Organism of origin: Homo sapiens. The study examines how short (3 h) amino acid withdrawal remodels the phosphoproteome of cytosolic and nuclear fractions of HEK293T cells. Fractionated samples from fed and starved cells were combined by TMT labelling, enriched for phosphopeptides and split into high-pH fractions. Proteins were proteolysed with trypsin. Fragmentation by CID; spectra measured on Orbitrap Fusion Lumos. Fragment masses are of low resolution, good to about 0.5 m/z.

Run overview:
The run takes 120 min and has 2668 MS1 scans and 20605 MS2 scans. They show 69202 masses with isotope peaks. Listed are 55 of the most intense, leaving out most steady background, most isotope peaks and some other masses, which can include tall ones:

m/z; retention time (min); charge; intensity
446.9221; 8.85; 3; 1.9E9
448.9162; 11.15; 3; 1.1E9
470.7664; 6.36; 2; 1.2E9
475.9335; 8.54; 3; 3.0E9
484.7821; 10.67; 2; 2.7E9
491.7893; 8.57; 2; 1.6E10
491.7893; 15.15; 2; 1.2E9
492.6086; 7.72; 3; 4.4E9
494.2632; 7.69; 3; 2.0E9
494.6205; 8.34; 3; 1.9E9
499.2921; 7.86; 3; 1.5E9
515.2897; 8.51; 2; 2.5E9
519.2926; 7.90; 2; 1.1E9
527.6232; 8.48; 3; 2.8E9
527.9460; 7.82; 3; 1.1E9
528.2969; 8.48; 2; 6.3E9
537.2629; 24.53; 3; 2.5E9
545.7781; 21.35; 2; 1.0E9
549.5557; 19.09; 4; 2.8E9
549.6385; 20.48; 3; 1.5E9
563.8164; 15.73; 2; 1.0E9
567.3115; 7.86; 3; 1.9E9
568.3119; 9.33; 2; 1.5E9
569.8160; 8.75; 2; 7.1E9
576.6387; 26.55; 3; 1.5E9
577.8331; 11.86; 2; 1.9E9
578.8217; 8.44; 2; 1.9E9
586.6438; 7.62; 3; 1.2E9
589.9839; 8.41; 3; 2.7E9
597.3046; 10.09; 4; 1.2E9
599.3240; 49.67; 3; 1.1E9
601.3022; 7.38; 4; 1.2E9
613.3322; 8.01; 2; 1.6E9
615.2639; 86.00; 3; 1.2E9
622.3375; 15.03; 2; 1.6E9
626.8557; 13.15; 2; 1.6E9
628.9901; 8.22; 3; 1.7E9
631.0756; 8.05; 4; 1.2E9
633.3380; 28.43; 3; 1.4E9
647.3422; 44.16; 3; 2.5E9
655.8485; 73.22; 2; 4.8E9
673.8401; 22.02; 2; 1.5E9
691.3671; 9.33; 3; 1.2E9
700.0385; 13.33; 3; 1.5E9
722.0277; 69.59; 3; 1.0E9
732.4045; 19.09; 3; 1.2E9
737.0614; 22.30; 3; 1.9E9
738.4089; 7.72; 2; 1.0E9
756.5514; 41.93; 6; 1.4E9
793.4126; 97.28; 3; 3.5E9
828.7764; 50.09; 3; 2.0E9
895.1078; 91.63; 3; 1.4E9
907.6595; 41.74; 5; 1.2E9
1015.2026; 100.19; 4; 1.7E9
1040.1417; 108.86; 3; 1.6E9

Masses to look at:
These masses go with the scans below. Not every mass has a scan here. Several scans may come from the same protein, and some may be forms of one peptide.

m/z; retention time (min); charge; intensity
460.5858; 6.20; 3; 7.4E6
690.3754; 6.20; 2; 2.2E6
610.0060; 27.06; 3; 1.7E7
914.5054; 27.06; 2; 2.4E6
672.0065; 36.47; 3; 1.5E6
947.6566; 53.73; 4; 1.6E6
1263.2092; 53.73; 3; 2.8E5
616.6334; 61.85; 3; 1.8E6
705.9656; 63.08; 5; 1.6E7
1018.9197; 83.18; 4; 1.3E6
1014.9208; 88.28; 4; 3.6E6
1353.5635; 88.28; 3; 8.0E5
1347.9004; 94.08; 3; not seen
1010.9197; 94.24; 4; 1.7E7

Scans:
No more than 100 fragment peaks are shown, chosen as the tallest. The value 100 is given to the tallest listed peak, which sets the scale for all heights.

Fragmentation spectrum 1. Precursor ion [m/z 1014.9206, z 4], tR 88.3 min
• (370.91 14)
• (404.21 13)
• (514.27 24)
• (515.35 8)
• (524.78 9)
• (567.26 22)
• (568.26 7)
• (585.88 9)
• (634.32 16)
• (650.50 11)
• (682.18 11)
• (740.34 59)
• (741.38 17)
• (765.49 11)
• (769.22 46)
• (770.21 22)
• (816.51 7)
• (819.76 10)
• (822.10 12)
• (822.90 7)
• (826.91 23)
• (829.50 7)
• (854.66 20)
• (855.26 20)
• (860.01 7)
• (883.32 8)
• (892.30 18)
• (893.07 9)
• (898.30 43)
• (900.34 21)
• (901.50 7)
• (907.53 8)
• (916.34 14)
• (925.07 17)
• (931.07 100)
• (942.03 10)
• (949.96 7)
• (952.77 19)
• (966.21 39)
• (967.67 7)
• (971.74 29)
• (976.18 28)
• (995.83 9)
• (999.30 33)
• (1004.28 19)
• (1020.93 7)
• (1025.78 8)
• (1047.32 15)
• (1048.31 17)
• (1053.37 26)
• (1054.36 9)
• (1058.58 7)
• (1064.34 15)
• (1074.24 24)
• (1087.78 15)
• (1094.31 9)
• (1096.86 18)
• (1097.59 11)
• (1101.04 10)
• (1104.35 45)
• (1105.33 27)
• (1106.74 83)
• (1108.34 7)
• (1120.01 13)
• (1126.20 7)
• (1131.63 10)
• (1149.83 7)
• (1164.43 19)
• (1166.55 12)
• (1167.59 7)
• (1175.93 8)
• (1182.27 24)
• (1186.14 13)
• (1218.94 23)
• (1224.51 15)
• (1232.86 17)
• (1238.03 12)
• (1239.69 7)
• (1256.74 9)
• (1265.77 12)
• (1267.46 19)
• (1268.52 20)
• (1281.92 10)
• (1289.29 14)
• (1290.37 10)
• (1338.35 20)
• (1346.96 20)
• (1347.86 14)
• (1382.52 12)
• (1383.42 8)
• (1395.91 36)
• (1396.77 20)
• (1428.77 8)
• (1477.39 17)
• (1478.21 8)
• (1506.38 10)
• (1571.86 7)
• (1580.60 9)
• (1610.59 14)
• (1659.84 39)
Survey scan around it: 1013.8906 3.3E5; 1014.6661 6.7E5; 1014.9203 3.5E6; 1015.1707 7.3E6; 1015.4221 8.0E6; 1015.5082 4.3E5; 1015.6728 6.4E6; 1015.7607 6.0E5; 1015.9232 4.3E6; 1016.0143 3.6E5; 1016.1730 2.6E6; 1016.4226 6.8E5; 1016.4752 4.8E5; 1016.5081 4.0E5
Assigned peaks:
| m/z | ion |
|---|---|
| 404.21 | y4 |
| 567.26 | y5 |
| 682.18 | y6 |
| 769.22 | y7 |
| 900.34 | y8 |
| 1047.32 | y9 |
| 1104.35 | y10 |
| 1267.46 | y11 |
| 634.32 | y11 2+ |
| 1382.52 | y12 |
| 1610.59 | y14 |
| 1106.74 | y28 3+ |
| 514.27 | b2 |
| 740.34 | b4 |
| 370.91 | b4 2+ |
| 585.88 | b8 2+ |
| 650.50 | b9 2+ |
| 765.49 | b11 2+ |
| 829.50 | b12 2+ |
| 907.53 | b13 2+ |
| 1166.55 | b17 2+ |
| 1224.51 | b18 2+ |
| 816.51 | b18 3+ |
| 1338.35 | b20 2+ |
| 1395.91 | b21 2+ |
| 931.07 | b21 3+ |
| 1477.39 | b22 2+ |
| 883.32 | y8-NH3 |
| 942.03 | b14-H3PO4 2+ |
| 860.01 | b20-H3PO4 3+ |
| 898.30 | b21-H3PO4 3+ |
| 515.35 | b2 isotope |
| 568.26 | y5 isotope |
| 741.38 | b4 isotope |
| 770.21 | y7 isotope |
| 901.50 | y8 isotope |
| 1105.33 | y10 isotope |
| 1383.42 | y12 isotope |
Possible peptides:
#1 [TMT6plex]-FHPEPYGLEDDQRS[Phospho]MGYDDLDYGM[Oxidation]MSDYGTAR, probability 55%
#2 [TMT6plex]-FHPEPYGLEDDQRS[Phospho]MGYDDLDYGMM[Oxidation]SDYGTAR, probability 40%
#3 [TMT6plex]-FHPEPYGLEDDQRSMGY[Phospho]DDLDYGMM[Oxidation]SDYGTAR, probability 5%

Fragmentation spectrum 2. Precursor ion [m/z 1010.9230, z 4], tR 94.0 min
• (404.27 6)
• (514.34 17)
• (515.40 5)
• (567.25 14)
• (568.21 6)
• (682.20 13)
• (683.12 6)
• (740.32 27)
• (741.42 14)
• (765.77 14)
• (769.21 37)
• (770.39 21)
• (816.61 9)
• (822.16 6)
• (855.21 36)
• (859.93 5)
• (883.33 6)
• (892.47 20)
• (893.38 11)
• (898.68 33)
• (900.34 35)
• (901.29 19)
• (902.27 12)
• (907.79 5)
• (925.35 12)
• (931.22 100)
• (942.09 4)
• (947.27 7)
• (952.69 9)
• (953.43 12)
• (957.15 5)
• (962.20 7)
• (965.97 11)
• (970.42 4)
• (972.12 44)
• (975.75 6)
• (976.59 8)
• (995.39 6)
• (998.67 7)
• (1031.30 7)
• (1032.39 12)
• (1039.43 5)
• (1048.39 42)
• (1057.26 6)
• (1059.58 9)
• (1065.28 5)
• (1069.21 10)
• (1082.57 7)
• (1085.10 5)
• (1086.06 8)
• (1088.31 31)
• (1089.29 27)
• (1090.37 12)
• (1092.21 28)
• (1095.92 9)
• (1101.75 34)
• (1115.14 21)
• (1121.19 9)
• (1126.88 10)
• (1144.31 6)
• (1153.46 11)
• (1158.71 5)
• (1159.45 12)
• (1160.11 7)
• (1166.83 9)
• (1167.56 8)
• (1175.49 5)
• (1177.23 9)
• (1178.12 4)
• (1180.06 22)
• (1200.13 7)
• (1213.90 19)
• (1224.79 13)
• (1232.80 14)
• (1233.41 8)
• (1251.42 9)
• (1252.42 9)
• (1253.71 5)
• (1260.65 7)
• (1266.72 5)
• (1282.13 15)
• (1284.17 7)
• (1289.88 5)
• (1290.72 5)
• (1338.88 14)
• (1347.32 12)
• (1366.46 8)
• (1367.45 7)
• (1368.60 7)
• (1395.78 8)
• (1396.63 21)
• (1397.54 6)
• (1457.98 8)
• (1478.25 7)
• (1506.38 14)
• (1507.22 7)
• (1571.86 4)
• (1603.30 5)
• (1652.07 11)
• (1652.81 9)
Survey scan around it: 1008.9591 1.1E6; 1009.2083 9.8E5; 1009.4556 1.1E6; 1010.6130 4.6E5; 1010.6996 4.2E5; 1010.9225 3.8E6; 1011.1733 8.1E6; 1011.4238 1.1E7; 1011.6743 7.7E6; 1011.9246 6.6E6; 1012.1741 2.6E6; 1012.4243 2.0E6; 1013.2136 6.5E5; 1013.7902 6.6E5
Assigned peaks:
| m/z | ion |
|---|---|
| 404.27 | y4 |
| 567.25 | y5 |
| 682.20 | y6 |
| 769.21 | y7 |
| 900.34 | y8 |
| 1031.30 | y9 |
| 1088.31 | y10 |
| 1251.42 | y11 |
| 1366.46 | y12 |
| 514.34 | b2 |
| 740.32 | b4 |
| 1085.10 | b16 2+ |
| 1166.83 | b17 2+ |
| 816.61 | b18 3+ |
| 892.47 | b20 3+ |
| 1395.78 | b21 2+ |
| 883.33 | y8-NH3 |
| 1065.28 | y19-H3PO4 2+ |
| 1039.43 | b7-H2O |
| 1396.63 | b10-H2O |
| 942.09 | b14-H3PO4 2+ |
| 515.40 | b2 isotope |
| 568.21 | y5 isotope |
| 683.12 | y6 isotope |
| 741.42 | b4 isotope |
| 770.39 | y7 isotope |
| 901.29 | y8 isotope |
| 1089.29 | y10 isotope |
| 1367.45 | y12 isotope |
| 1397.54 | b10-H2O isotope |
Possible peptides:
#1 [TMT6plex]-FHPEPYGLEDDQRS[Phospho]MGYDDLDYGMMSDYGTAR, probability 98%

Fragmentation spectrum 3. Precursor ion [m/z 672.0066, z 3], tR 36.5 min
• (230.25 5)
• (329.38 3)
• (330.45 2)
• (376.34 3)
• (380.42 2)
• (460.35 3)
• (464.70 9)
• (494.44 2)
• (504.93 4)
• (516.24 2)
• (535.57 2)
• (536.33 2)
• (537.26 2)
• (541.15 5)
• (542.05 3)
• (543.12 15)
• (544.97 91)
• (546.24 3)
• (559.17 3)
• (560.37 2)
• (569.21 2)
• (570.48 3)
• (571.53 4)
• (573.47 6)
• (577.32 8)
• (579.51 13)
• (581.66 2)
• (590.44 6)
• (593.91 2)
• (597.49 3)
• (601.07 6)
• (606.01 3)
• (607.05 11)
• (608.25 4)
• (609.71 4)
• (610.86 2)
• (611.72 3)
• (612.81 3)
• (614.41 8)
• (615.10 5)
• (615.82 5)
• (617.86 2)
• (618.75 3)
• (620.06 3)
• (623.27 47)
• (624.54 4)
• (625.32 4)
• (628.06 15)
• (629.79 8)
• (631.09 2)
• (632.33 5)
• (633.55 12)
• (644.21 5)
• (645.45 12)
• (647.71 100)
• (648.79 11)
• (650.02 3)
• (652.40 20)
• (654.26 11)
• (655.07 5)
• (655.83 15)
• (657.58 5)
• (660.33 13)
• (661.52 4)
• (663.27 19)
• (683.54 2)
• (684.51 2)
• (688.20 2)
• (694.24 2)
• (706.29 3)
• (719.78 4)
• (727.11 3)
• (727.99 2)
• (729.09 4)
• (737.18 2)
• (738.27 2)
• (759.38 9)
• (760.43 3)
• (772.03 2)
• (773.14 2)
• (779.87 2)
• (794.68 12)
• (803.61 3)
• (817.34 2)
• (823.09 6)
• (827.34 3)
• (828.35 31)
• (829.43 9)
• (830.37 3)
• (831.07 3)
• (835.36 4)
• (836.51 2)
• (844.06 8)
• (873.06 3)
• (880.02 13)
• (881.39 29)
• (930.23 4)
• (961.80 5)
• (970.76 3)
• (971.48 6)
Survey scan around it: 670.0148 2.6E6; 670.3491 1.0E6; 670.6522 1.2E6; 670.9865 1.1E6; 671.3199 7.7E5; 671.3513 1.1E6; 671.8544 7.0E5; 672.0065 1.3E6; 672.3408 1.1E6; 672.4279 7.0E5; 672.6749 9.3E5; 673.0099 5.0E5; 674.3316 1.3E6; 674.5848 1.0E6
Assigned peaks:
| m/z | ion |
|---|---|
| 376.34 | y1 |
| 577.32 | y3 |
| 835.36 | y5 |
| 544.97 | y7 2+ |
| 329.38 | b1 |
| 460.35 | b2 |
| 573.47 | b3 |
| 759.38 | b5 |
| 579.51 | y8-H3PO4 2+ |
| 794.68 | y12-H3PO4 2+ |
| 828.35 | b6-H3PO4 |
| 606.01 | b9-H3PO4 2+ |
| 760.43 | b5 isotope |
| 829.43 | b6-H3PO4 isotope |
| 836.51 | y5 isotope |
Possible peptides:
#1 [TMT6plex]-VMLADS[Phospho]PREESNK[TMT6plex], probability 99%

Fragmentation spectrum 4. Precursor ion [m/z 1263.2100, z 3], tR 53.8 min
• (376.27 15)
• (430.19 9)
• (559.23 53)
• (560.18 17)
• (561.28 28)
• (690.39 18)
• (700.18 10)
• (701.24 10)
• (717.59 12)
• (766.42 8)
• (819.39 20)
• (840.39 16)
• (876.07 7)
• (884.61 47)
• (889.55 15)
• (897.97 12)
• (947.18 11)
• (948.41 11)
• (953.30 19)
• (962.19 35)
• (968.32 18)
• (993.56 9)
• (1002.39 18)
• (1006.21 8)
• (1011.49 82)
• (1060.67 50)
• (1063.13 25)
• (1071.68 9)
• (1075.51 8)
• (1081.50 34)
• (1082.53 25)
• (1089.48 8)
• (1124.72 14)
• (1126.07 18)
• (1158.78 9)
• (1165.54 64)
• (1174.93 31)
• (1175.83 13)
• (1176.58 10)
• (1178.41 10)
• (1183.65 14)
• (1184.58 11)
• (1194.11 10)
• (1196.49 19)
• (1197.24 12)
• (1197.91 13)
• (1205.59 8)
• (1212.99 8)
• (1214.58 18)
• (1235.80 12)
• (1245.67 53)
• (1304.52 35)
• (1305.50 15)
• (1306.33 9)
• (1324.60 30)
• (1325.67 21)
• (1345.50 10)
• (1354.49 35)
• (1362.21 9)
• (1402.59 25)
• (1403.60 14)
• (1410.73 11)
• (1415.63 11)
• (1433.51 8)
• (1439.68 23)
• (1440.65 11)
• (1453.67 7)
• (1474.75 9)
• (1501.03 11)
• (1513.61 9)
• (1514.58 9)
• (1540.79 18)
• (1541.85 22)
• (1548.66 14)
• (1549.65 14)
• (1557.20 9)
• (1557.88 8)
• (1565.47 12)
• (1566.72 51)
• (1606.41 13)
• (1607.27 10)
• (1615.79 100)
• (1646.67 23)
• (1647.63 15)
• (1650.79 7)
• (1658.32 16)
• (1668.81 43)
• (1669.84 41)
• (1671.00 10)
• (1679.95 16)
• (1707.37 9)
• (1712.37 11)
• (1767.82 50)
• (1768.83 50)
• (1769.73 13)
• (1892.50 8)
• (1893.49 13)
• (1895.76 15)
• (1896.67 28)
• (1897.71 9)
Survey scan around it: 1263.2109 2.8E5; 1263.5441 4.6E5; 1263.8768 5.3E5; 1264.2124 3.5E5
Assigned peaks:
| m/z | ion |
|---|---|
| 376.27 | y1 |
| 561.28 | y3 |
| 690.39 | y4 |
| 819.39 | y5 |
| 948.41 | y6 |
| 1178.41 | y8 |
| 1345.50 | y9 |
| 1402.59 | y10 |
| 766.42 | y11 2+ |
| 1646.67 | y12 |
| 1060.67 | y16 2+ |
| 1124.72 | y17 2+ |
| 1174.93 | y18 2+ |
| 1354.49 | y21 2+ |
| 1410.73 | y22 2+ |
| 1474.75 | y23 2+ |
| 1566.72 | y25 2+ |
| 1679.95 | y27 2+ |
| 430.19 | b2 |
| 559.23 | b3 |
| 840.39 | b6 |
| 968.32 | b7 |
| 1081.50 | b8 |
| 1196.49 | b9 |
| 1324.60 | b10 |
| 1439.68 | b11 |
| 1668.81 | b13 |
| 1767.82 | b14 |
| 884.61 | b14 2+ |
| 1895.76 | b15 |
| 1006.21 | b16 2+ |
| 1071.68 | b17 2+ |
| 1304.52 | y10-H3PO4 |
| 1433.51 | y11-H3PO4 |
| 1548.66 | y12-H3PO4 |
| 897.97 | y14-H3PO4 2+ |
| 962.19 | y15-H3PO4 2+ |
| 1075.51 | y17-H3PO4 2+ |
| 1126.07 | y18-H3PO4 2+ |
| 1183.65 | y19-H3PO4 2+ |
| 1557.88 | y25-H2O 2+ |
| 1650.79 | b13-H2O |
| 1212.99 | b20-H2O 2+ |
| 1501.03 | b25-H3PO4 2+ |
| 1540.79 | b12 or b25-H2O 2+ |
| 560.18 | b3 isotope |
| 1082.53 | b8 isotope |
| 1325.67 | b10 isotope |
| 1403.60 | y10 isotope |
| 1440.65 | b11 isotope |
| 1647.63 | y12 isotope |
| 1669.84 | b13 isotope |
| 1768.83 | b14 isotope |
Possible peptides:
#1 [TMT6plex]-AEEPPSQLDQDTQVQDMDEGS[Phospho]DDEEEGQK[TMT6plex], probability 99%

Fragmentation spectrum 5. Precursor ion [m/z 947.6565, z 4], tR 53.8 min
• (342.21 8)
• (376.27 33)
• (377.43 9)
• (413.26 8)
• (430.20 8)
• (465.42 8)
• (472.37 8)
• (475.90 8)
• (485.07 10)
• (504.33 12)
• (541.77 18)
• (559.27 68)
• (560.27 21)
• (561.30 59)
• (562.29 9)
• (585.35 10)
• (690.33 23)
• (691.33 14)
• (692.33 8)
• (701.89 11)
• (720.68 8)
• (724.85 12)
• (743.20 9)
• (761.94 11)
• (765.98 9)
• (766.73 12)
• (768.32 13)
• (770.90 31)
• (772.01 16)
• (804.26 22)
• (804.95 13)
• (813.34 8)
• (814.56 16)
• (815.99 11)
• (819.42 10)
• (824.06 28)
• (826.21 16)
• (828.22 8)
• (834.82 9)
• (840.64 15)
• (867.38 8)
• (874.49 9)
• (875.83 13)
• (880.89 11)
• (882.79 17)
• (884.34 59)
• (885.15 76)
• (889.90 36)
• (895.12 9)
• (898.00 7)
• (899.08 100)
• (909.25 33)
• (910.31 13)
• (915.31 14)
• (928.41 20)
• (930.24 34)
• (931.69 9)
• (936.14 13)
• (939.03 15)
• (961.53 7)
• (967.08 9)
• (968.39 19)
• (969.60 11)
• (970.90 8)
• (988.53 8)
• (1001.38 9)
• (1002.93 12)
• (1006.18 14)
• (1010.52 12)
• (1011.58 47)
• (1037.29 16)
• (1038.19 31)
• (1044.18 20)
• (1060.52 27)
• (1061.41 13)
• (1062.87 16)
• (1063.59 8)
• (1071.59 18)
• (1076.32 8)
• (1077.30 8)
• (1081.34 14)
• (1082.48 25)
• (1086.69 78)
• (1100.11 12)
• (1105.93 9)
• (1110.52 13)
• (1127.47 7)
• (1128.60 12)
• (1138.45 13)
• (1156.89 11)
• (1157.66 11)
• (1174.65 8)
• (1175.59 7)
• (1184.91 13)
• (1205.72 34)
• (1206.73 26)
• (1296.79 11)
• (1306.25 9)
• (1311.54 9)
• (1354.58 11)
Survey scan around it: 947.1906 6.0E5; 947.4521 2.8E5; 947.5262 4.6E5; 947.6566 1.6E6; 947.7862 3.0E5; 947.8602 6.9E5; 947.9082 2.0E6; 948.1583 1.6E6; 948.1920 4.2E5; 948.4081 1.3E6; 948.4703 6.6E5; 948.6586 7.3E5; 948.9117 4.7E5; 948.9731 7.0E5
The same neutral mass as scan 4, at another charge and at about the same time. Shared peaks include scan 4's b14 2+, b16 2+, b17 2+, y1, y3, y4, y5 and y16 2+.
Assigned peaks:
| m/z | ion |
|---|---|
| 376.27 | y1 |
| 504.33 | y2 |
| 561.30 | y3 |
| 690.33 | y4 |
| 819.42 | y5 |
| 701.89 | y10 2+ |
| 1060.52 | y16 2+ |
| 430.20 | b2 |
| 559.27 | b3 |
| 968.39 | b7 |
| 770.90 | b12 2+ |
| 884.34 | b14 2+ |
| 1006.18 | b16 2+ |
| 1071.59 | b17 2+ |
| 898.00 | y14-H3PO4 2+ |
| 377.43 | y1 isotope |
| 560.27 | b3 isotope |
| 562.29 | y3 isotope |
Possible peptides:
#1 [TMT6plex]-AEEPPSQLDQDTQVQDMDEGS[Phospho]DDEEEGQK[TMT6plex], probability 98%

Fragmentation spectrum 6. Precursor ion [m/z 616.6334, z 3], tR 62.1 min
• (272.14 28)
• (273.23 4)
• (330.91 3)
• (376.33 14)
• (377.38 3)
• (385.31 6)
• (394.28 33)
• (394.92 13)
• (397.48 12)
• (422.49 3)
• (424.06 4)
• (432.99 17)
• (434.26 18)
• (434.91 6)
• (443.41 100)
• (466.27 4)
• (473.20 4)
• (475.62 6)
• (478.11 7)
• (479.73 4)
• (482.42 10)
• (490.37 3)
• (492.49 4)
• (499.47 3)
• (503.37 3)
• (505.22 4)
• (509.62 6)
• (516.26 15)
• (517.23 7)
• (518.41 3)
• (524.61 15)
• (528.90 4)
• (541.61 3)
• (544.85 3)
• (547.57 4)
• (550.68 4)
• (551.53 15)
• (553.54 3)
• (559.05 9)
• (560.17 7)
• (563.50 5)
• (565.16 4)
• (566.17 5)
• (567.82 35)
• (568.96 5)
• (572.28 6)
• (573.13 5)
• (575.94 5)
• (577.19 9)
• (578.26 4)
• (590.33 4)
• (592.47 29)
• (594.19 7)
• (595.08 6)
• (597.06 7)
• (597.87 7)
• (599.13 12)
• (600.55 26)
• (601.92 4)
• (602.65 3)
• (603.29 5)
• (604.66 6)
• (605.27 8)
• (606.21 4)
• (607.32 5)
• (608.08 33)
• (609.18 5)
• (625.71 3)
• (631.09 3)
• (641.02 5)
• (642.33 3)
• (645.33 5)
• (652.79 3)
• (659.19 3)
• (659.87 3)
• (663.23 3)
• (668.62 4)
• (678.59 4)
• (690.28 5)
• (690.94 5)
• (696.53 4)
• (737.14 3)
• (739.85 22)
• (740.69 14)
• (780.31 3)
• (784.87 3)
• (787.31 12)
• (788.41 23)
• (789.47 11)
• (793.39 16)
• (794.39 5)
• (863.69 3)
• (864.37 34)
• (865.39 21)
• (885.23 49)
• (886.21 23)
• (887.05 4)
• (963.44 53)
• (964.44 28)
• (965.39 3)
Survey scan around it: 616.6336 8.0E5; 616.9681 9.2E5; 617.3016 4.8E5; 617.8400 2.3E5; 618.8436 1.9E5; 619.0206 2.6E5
Assigned peaks:
| m/z | ion |
|---|---|
| 272.14 | y2 |
| 885.23 | y7 |
| 443.41 | y7 2+ |
| 793.39 | b5 |
| 864.37 | b6 |
| 963.44 | b7 |
| 482.42 | b7 2+ |
| 690.28 | y6-H3PO4 |
| 787.31 | y7-H3PO4 |
| 394.28 | y7-H3PO4 2+ |
| 434.26 | y7-H2O 2+ |
| 739.85 | b12-H3PO4 2+ |
| 788.41 | b13-H3PO4 2+ or y6 |
| 794.39 | b5 isotope |
| 865.39 | b6 isotope |
| 886.21 | y7 isotope |
| 964.44 | b7 isotope |
Possible peptides:
#1 [TMT6plex]-TFSLDAVPPDHS[Phospho]PR, probability 99%

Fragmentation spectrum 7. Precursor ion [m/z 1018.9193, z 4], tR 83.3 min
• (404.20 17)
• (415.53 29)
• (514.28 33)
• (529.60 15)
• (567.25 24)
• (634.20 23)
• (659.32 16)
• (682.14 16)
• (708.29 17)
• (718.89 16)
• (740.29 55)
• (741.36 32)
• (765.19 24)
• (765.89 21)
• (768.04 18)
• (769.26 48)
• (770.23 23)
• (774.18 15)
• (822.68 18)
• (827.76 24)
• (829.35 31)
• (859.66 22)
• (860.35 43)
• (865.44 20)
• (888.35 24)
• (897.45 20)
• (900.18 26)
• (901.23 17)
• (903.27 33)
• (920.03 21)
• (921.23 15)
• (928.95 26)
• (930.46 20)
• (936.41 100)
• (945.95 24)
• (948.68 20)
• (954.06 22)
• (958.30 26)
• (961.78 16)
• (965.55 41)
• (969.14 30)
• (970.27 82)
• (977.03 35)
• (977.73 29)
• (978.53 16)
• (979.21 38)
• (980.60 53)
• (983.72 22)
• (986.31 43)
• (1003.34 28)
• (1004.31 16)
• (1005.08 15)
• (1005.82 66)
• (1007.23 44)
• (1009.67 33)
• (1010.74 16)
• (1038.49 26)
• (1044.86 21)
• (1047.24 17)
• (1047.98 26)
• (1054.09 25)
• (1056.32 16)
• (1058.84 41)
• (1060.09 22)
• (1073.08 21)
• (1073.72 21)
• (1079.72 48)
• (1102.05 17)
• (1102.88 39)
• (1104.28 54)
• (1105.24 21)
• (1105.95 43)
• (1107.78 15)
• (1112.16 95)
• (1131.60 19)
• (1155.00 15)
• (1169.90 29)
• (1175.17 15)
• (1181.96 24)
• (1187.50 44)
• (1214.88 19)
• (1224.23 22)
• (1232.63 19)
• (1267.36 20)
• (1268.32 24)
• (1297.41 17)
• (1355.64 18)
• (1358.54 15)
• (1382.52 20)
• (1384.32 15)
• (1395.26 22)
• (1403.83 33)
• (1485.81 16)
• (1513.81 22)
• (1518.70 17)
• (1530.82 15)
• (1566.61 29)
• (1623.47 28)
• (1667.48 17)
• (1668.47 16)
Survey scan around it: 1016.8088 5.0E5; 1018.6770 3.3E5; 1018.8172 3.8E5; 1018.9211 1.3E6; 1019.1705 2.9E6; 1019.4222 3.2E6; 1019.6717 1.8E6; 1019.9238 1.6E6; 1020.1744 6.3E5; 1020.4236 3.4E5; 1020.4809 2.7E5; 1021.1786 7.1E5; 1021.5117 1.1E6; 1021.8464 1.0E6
Compared with scan 2, this peptide measures about 31.99 Da heavier. The peaks in common include that scan's b2, b4, y4, y5, y6, y7 and y8.
Assigned peaks:
| m/z | ion |
|---|---|
| 404.20 | y4 |
| 567.25 | y5 |
| 682.14 | y6 |
| 769.26 | y7 |
| 900.18 | y8 |
| 1104.28 | y10 |
| 1267.36 | y11 |
| 634.20 | y11 2+ |
| 1382.52 | y12 |
| 1079.72 | y27 3+ |
| 514.28 | b2 |
| 740.29 | b4 |
| 829.35 | b12 2+ |
| 860.35 | b19 3+ |
| 1403.83 | b21 2+ |
| 1513.81 | b23 2+ |
| 1009.67 | b23 3+ |
| 977.03 | b23-H3PO4 3+ |
| 1047.24 | y9 or y18 2+ |
| 741.36 | b4 isotope |
| 770.23 | y7 isotope |
| 901.23 | y8 isotope |
| 1105.24 | y10 isotope |
Possible peptides:
#1 [TMT6plex]-FHPEPYGLEDDQRS[Phospho]M[Oxidation]GYDDLDYGM[Oxidation]MSDYGTAR, probability 50%
#2 [TMT6plex]-FHPEPYGLEDDQRS[Phospho]M[Oxidation]GYDDLDYGMM[Oxidation]SDYGTAR, probability 25%
#3 [TMT6plex]-FHPEPYGLEDDQRSM[Oxidation]GY[Phospho]DDLDYGM[Oxidation]MSDYGTAR, probability 20%

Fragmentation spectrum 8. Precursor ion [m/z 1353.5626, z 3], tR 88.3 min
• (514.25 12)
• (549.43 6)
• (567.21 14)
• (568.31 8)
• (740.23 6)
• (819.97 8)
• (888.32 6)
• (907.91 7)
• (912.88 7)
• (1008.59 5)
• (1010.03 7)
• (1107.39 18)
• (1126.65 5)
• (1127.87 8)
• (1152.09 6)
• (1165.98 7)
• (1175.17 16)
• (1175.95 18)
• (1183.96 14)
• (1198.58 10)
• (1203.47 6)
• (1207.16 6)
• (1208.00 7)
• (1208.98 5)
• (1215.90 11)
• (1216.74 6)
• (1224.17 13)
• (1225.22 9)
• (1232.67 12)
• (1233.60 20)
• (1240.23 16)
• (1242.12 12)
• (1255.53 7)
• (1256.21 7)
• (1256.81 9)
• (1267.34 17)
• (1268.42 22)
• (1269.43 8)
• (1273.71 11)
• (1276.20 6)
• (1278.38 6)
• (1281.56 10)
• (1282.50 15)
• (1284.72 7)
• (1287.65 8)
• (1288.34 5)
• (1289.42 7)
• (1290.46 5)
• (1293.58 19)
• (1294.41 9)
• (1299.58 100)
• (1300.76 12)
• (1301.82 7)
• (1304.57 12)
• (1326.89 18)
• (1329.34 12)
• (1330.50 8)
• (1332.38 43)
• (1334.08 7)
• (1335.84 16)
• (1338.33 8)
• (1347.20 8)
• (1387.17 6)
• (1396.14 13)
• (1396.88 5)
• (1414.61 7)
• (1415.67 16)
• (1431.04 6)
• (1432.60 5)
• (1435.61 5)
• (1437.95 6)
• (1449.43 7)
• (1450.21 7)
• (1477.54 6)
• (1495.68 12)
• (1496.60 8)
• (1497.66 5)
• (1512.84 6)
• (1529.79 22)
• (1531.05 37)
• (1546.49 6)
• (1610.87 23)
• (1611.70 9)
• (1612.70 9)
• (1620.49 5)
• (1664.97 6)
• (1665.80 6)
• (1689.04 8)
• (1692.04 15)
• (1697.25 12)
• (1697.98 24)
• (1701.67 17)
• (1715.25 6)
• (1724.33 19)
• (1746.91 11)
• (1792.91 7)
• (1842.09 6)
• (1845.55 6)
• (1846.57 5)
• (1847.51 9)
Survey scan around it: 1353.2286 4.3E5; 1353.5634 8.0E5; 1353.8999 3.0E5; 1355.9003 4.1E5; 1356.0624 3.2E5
Assigned peaks:
| m/z | ion |
|---|---|
| 567.21 | y5 |
| 1267.34 | y11 |
| 1495.68 | y13 |
| 1724.33 | y29 2+ |
| 514.25 | b2 |
| 740.23 | b4 |
| 1299.58 | b9 |
| 1414.61 | b10 |
| 907.91 | b13 2+ |
| 1396.14 | b21 2+ |
| 1281.56 | b9-H2O |
| 1531.05 | b24-H3PO4 2+ |
| 1697.25 | b27-H3PO4 2+ |
| 1273.71 | y22-H3PO4 2+ or b19-NH3 2+ |
| 1529.79 | b11 or y26 2+ |
| 1300.76 | b9 isotope |
| 1496.60 | y13 isotope |
Possible peptides:
#1 [TMT6plex]-FHPEPYGLEDDQ[Deamidated]RS[Phospho]MGYDDLDYGM[Oxidation]MSDYGTAR picked at isotope +1, probability 45%
#2 [TMT6plex]-FHPEPYGLEDDQRS[Phospho]MGYDDLDYGM[Oxidation]MSDYGTAR picked at isotope +2, probability 20%
#3 [TMT6plex]-FHPEPYGLEDDQRS[Phospho]MGYDDLDYGMM[Oxidation]SDYGTAR picked at isotope +2, probability 20%

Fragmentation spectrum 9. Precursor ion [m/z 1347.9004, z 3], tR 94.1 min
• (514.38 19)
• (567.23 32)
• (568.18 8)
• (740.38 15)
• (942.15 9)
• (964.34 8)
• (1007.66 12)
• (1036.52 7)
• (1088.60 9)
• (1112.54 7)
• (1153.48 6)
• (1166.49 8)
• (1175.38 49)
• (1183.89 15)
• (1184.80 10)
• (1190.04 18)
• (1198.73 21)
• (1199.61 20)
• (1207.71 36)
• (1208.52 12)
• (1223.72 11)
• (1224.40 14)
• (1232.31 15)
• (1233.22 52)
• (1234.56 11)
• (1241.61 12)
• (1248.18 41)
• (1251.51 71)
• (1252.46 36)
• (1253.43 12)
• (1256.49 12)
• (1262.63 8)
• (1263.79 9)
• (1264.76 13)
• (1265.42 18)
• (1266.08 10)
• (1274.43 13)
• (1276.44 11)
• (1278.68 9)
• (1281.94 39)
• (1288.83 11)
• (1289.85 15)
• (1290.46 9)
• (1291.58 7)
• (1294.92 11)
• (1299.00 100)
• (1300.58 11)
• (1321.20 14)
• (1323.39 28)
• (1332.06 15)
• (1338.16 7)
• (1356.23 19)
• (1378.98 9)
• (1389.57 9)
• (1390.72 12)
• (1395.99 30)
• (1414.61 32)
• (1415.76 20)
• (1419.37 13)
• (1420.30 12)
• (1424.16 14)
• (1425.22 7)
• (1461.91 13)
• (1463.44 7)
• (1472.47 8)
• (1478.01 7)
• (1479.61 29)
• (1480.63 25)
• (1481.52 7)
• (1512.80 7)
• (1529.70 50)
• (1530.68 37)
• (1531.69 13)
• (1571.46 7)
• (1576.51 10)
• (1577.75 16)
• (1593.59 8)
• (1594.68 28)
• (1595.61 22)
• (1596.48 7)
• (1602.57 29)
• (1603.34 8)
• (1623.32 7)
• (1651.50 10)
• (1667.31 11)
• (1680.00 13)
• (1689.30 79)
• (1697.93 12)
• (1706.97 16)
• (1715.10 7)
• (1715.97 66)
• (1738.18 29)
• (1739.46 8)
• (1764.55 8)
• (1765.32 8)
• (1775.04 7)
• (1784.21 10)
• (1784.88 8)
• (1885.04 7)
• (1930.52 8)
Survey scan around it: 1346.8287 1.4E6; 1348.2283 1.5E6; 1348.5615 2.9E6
Assigned peaks:
| m/z | ion |
|---|---|
| 567.23 | y5 |
| 1251.51 | y11 |
| 1479.61 | y13 |
| 1594.68 | y14 |
| 1256.49 | y21 2+ |
| 1602.57 | y27 2+ |
| 1715.97 | y29 2+ |
| 514.38 | b2 |
| 740.38 | b4 |
| 1414.61 | b10 |
| 1529.70 | b11 |
| 1166.49 | b17 2+ |
| 1281.94 | b19 2+ |
| 1338.16 | b20 2+ |
| 1395.99 | b21 2+ |
| 1571.46 | b24 2+ |
| 1738.18 | b27 2+ |
| 1207.71 | y21-H3PO4 2+ |
| 1593.59 | y27-H2O 2+ |
| 1715.10 | y30-H3PO4 2+ |
| 942.15 | b14-H3PO4 2+ |
| 1007.66 | b15-H3PO4 2+ |
| 1175.38 | b18-H3PO4 2+ |
| 1885.04 | b31-H3PO4 2+ |
| 568.18 | y5 isotope |
| 1252.46 | y11 isotope |
| 1415.76 | b10 isotope |
| 1480.63 | y13 isotope |
| 1530.68 | b11 isotope |
| 1595.61 | y14 isotope |
Possible peptides:
#1 [TMT6plex]-FHPEPYGLEDDQRS[Phospho]MGYDDLDYGMMSDYGTAR picked at isotope +1, probability 90%

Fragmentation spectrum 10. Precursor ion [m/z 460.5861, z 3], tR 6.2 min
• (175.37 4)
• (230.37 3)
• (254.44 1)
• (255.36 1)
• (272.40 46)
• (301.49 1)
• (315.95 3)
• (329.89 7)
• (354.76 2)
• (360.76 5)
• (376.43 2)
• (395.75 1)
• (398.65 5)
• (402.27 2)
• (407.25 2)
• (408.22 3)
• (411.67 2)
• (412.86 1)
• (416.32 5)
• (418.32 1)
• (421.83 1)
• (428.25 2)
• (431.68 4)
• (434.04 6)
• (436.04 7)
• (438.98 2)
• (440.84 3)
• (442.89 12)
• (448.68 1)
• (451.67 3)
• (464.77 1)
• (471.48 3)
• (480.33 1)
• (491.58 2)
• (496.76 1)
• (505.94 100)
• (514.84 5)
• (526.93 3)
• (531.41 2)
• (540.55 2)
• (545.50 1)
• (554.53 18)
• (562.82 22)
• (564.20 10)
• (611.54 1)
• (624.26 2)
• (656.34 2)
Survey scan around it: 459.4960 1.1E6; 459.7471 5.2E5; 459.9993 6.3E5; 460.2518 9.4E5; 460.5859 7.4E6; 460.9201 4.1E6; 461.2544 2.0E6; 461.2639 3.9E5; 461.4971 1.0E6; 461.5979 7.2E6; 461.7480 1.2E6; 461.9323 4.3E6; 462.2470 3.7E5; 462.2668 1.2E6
Assigned peaks:
| m/z | ion |
|---|---|
| 272.40 | y2 |
| 442.89 | b4 2+ |
| 471.48 | b5 2+ |
| 624.26 | y6-H3PO4 |
| 505.94 | b6-H3PO4 2+ |
| 554.53 | b7-H3PO4 2+ |
Possible peptides:
#1 [TMT6plex]-AK[TMT6plex]PEGS[Phospho]PR, probability 99%

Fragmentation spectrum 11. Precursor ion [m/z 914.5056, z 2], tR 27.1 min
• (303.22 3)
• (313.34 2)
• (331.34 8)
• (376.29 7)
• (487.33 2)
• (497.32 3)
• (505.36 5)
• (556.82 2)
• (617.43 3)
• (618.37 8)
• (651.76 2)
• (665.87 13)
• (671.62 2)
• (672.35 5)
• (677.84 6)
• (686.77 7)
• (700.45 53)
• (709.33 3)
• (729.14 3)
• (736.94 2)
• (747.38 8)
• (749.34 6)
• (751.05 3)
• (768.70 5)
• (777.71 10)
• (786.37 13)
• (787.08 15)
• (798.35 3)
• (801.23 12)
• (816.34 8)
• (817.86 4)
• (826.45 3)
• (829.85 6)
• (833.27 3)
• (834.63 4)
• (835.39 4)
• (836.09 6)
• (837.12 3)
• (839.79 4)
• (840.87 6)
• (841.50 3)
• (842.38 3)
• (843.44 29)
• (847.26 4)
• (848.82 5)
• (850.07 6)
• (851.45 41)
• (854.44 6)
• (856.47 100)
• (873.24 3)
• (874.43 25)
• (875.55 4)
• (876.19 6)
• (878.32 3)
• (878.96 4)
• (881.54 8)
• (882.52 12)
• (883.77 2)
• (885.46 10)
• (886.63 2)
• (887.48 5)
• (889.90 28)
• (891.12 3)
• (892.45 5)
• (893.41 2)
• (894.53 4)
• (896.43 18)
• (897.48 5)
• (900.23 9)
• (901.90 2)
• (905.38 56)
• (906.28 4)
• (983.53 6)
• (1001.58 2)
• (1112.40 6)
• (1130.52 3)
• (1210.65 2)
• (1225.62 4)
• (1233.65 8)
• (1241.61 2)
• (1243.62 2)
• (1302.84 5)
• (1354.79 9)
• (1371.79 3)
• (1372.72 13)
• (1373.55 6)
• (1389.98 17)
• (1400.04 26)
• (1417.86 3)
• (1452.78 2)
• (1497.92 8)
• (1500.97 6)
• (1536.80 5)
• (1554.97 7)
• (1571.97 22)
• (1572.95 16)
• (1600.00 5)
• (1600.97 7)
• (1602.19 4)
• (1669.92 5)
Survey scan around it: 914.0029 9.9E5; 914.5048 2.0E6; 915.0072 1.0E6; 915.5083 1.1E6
Assigned peaks:
| m/z | ion |
|---|---|
| 376.29 | y1 |
| 505.36 | y2 |
| 618.37 | y3 |
| 747.38 | y4 |
| 1233.65 | y6 |
| 1497.92 | y8 |
| 331.34 | b1 |
| 1210.65 | b6 |
| 1452.78 | b8 |
| 487.33 | y2-H2O |
| 1302.84 | y7-H3PO4 |
| 1400.04 | y8-H3PO4 |
| 700.45 | y8-H3PO4 2+ |
| 497.32 | b3-H3PO4 |
| 854.44 | b4-H3PO4 |
| 983.53 | b5-H3PO4 |
| 1225.62 | b7-H3PO4 |
| 1354.79 | b8-H3PO4 |
| 303.22 | a1 |
| 905.38 | prec-H2O 2+ |
Possible peptides:
#1 [TMT6plex]-TPS[Phospho]K[TMT6plex]EEIEK[TMT6plex], probability 98%

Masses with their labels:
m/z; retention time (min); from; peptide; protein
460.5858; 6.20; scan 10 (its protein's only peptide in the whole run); [TMT6plex]-AK[TMT6plex]PEGS[Phospho]PR; PNMA8A (rests on one peptide)
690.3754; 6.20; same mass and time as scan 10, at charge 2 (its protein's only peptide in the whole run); [TMT6plex]-AK[TMT6plex]PEGS[Phospho]PR; PNMA8A (rests on one peptide)
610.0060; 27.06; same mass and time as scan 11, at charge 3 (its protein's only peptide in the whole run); [TMT6plex]-TPS[Phospho]K[TMT6plex]EEIEK[TMT6plex]; R3HDM2 (rests on one peptide)
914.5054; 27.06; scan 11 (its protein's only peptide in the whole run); [TMT6plex]-TPS[Phospho]K[TMT6plex]EEIEK[TMT6plex]; R3HDM2 (rests on one peptide)
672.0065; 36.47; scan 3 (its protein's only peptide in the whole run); [TMT6plex]-VMLADS[Phospho]PREESNK[TMT6plex]; RBM45 (rests on one peptide)
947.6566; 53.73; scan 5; [TMT6plex]-AEEPPSQLDQDTQVQDMDEGS[Phospho]DDEEEGQK[TMT6plex]; SF3A1
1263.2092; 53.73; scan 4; [TMT6plex]-AEEPPSQLDQDTQVQDMDEGS[Phospho]DDEEEGQK[TMT6plex]; SF3A1
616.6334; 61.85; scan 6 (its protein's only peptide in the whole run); [TMT6plex]-TFSLDAVPPDHS[Phospho]PR; RTKN (rests on one peptide)
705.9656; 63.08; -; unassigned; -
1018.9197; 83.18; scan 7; [TMT6plex]-FHPEPYGLEDDQRS[Phospho]M[Oxidation]GYDDLDYGM[Oxidation]MSDYGTAR (site uncertain); CTNND1
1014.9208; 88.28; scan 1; [TMT6plex]-FHPEPYGLEDDQRS[Phospho]MGYDDLDYGM[Oxidation]MSDYGTAR (site uncertain); CTNND1
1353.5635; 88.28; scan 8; [TMT6plex]-FHPEPYGLEDDQ[Deamidated]RS[Phospho]MGYDDLDYGM[Oxidation]MSDYGTAR picked at isotope +1 (modification uncertain); CTNND1
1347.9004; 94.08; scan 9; [TMT6plex]-FHPEPYGLEDDQRS[Phospho]MGYDDLDYGMMSDYGTAR picked at isotope +1; CTNND1
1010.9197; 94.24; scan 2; [TMT6plex]-FHPEPYGLEDDQRS[Phospho]MGYDDLDYGMMSDYGTAR; CTNND1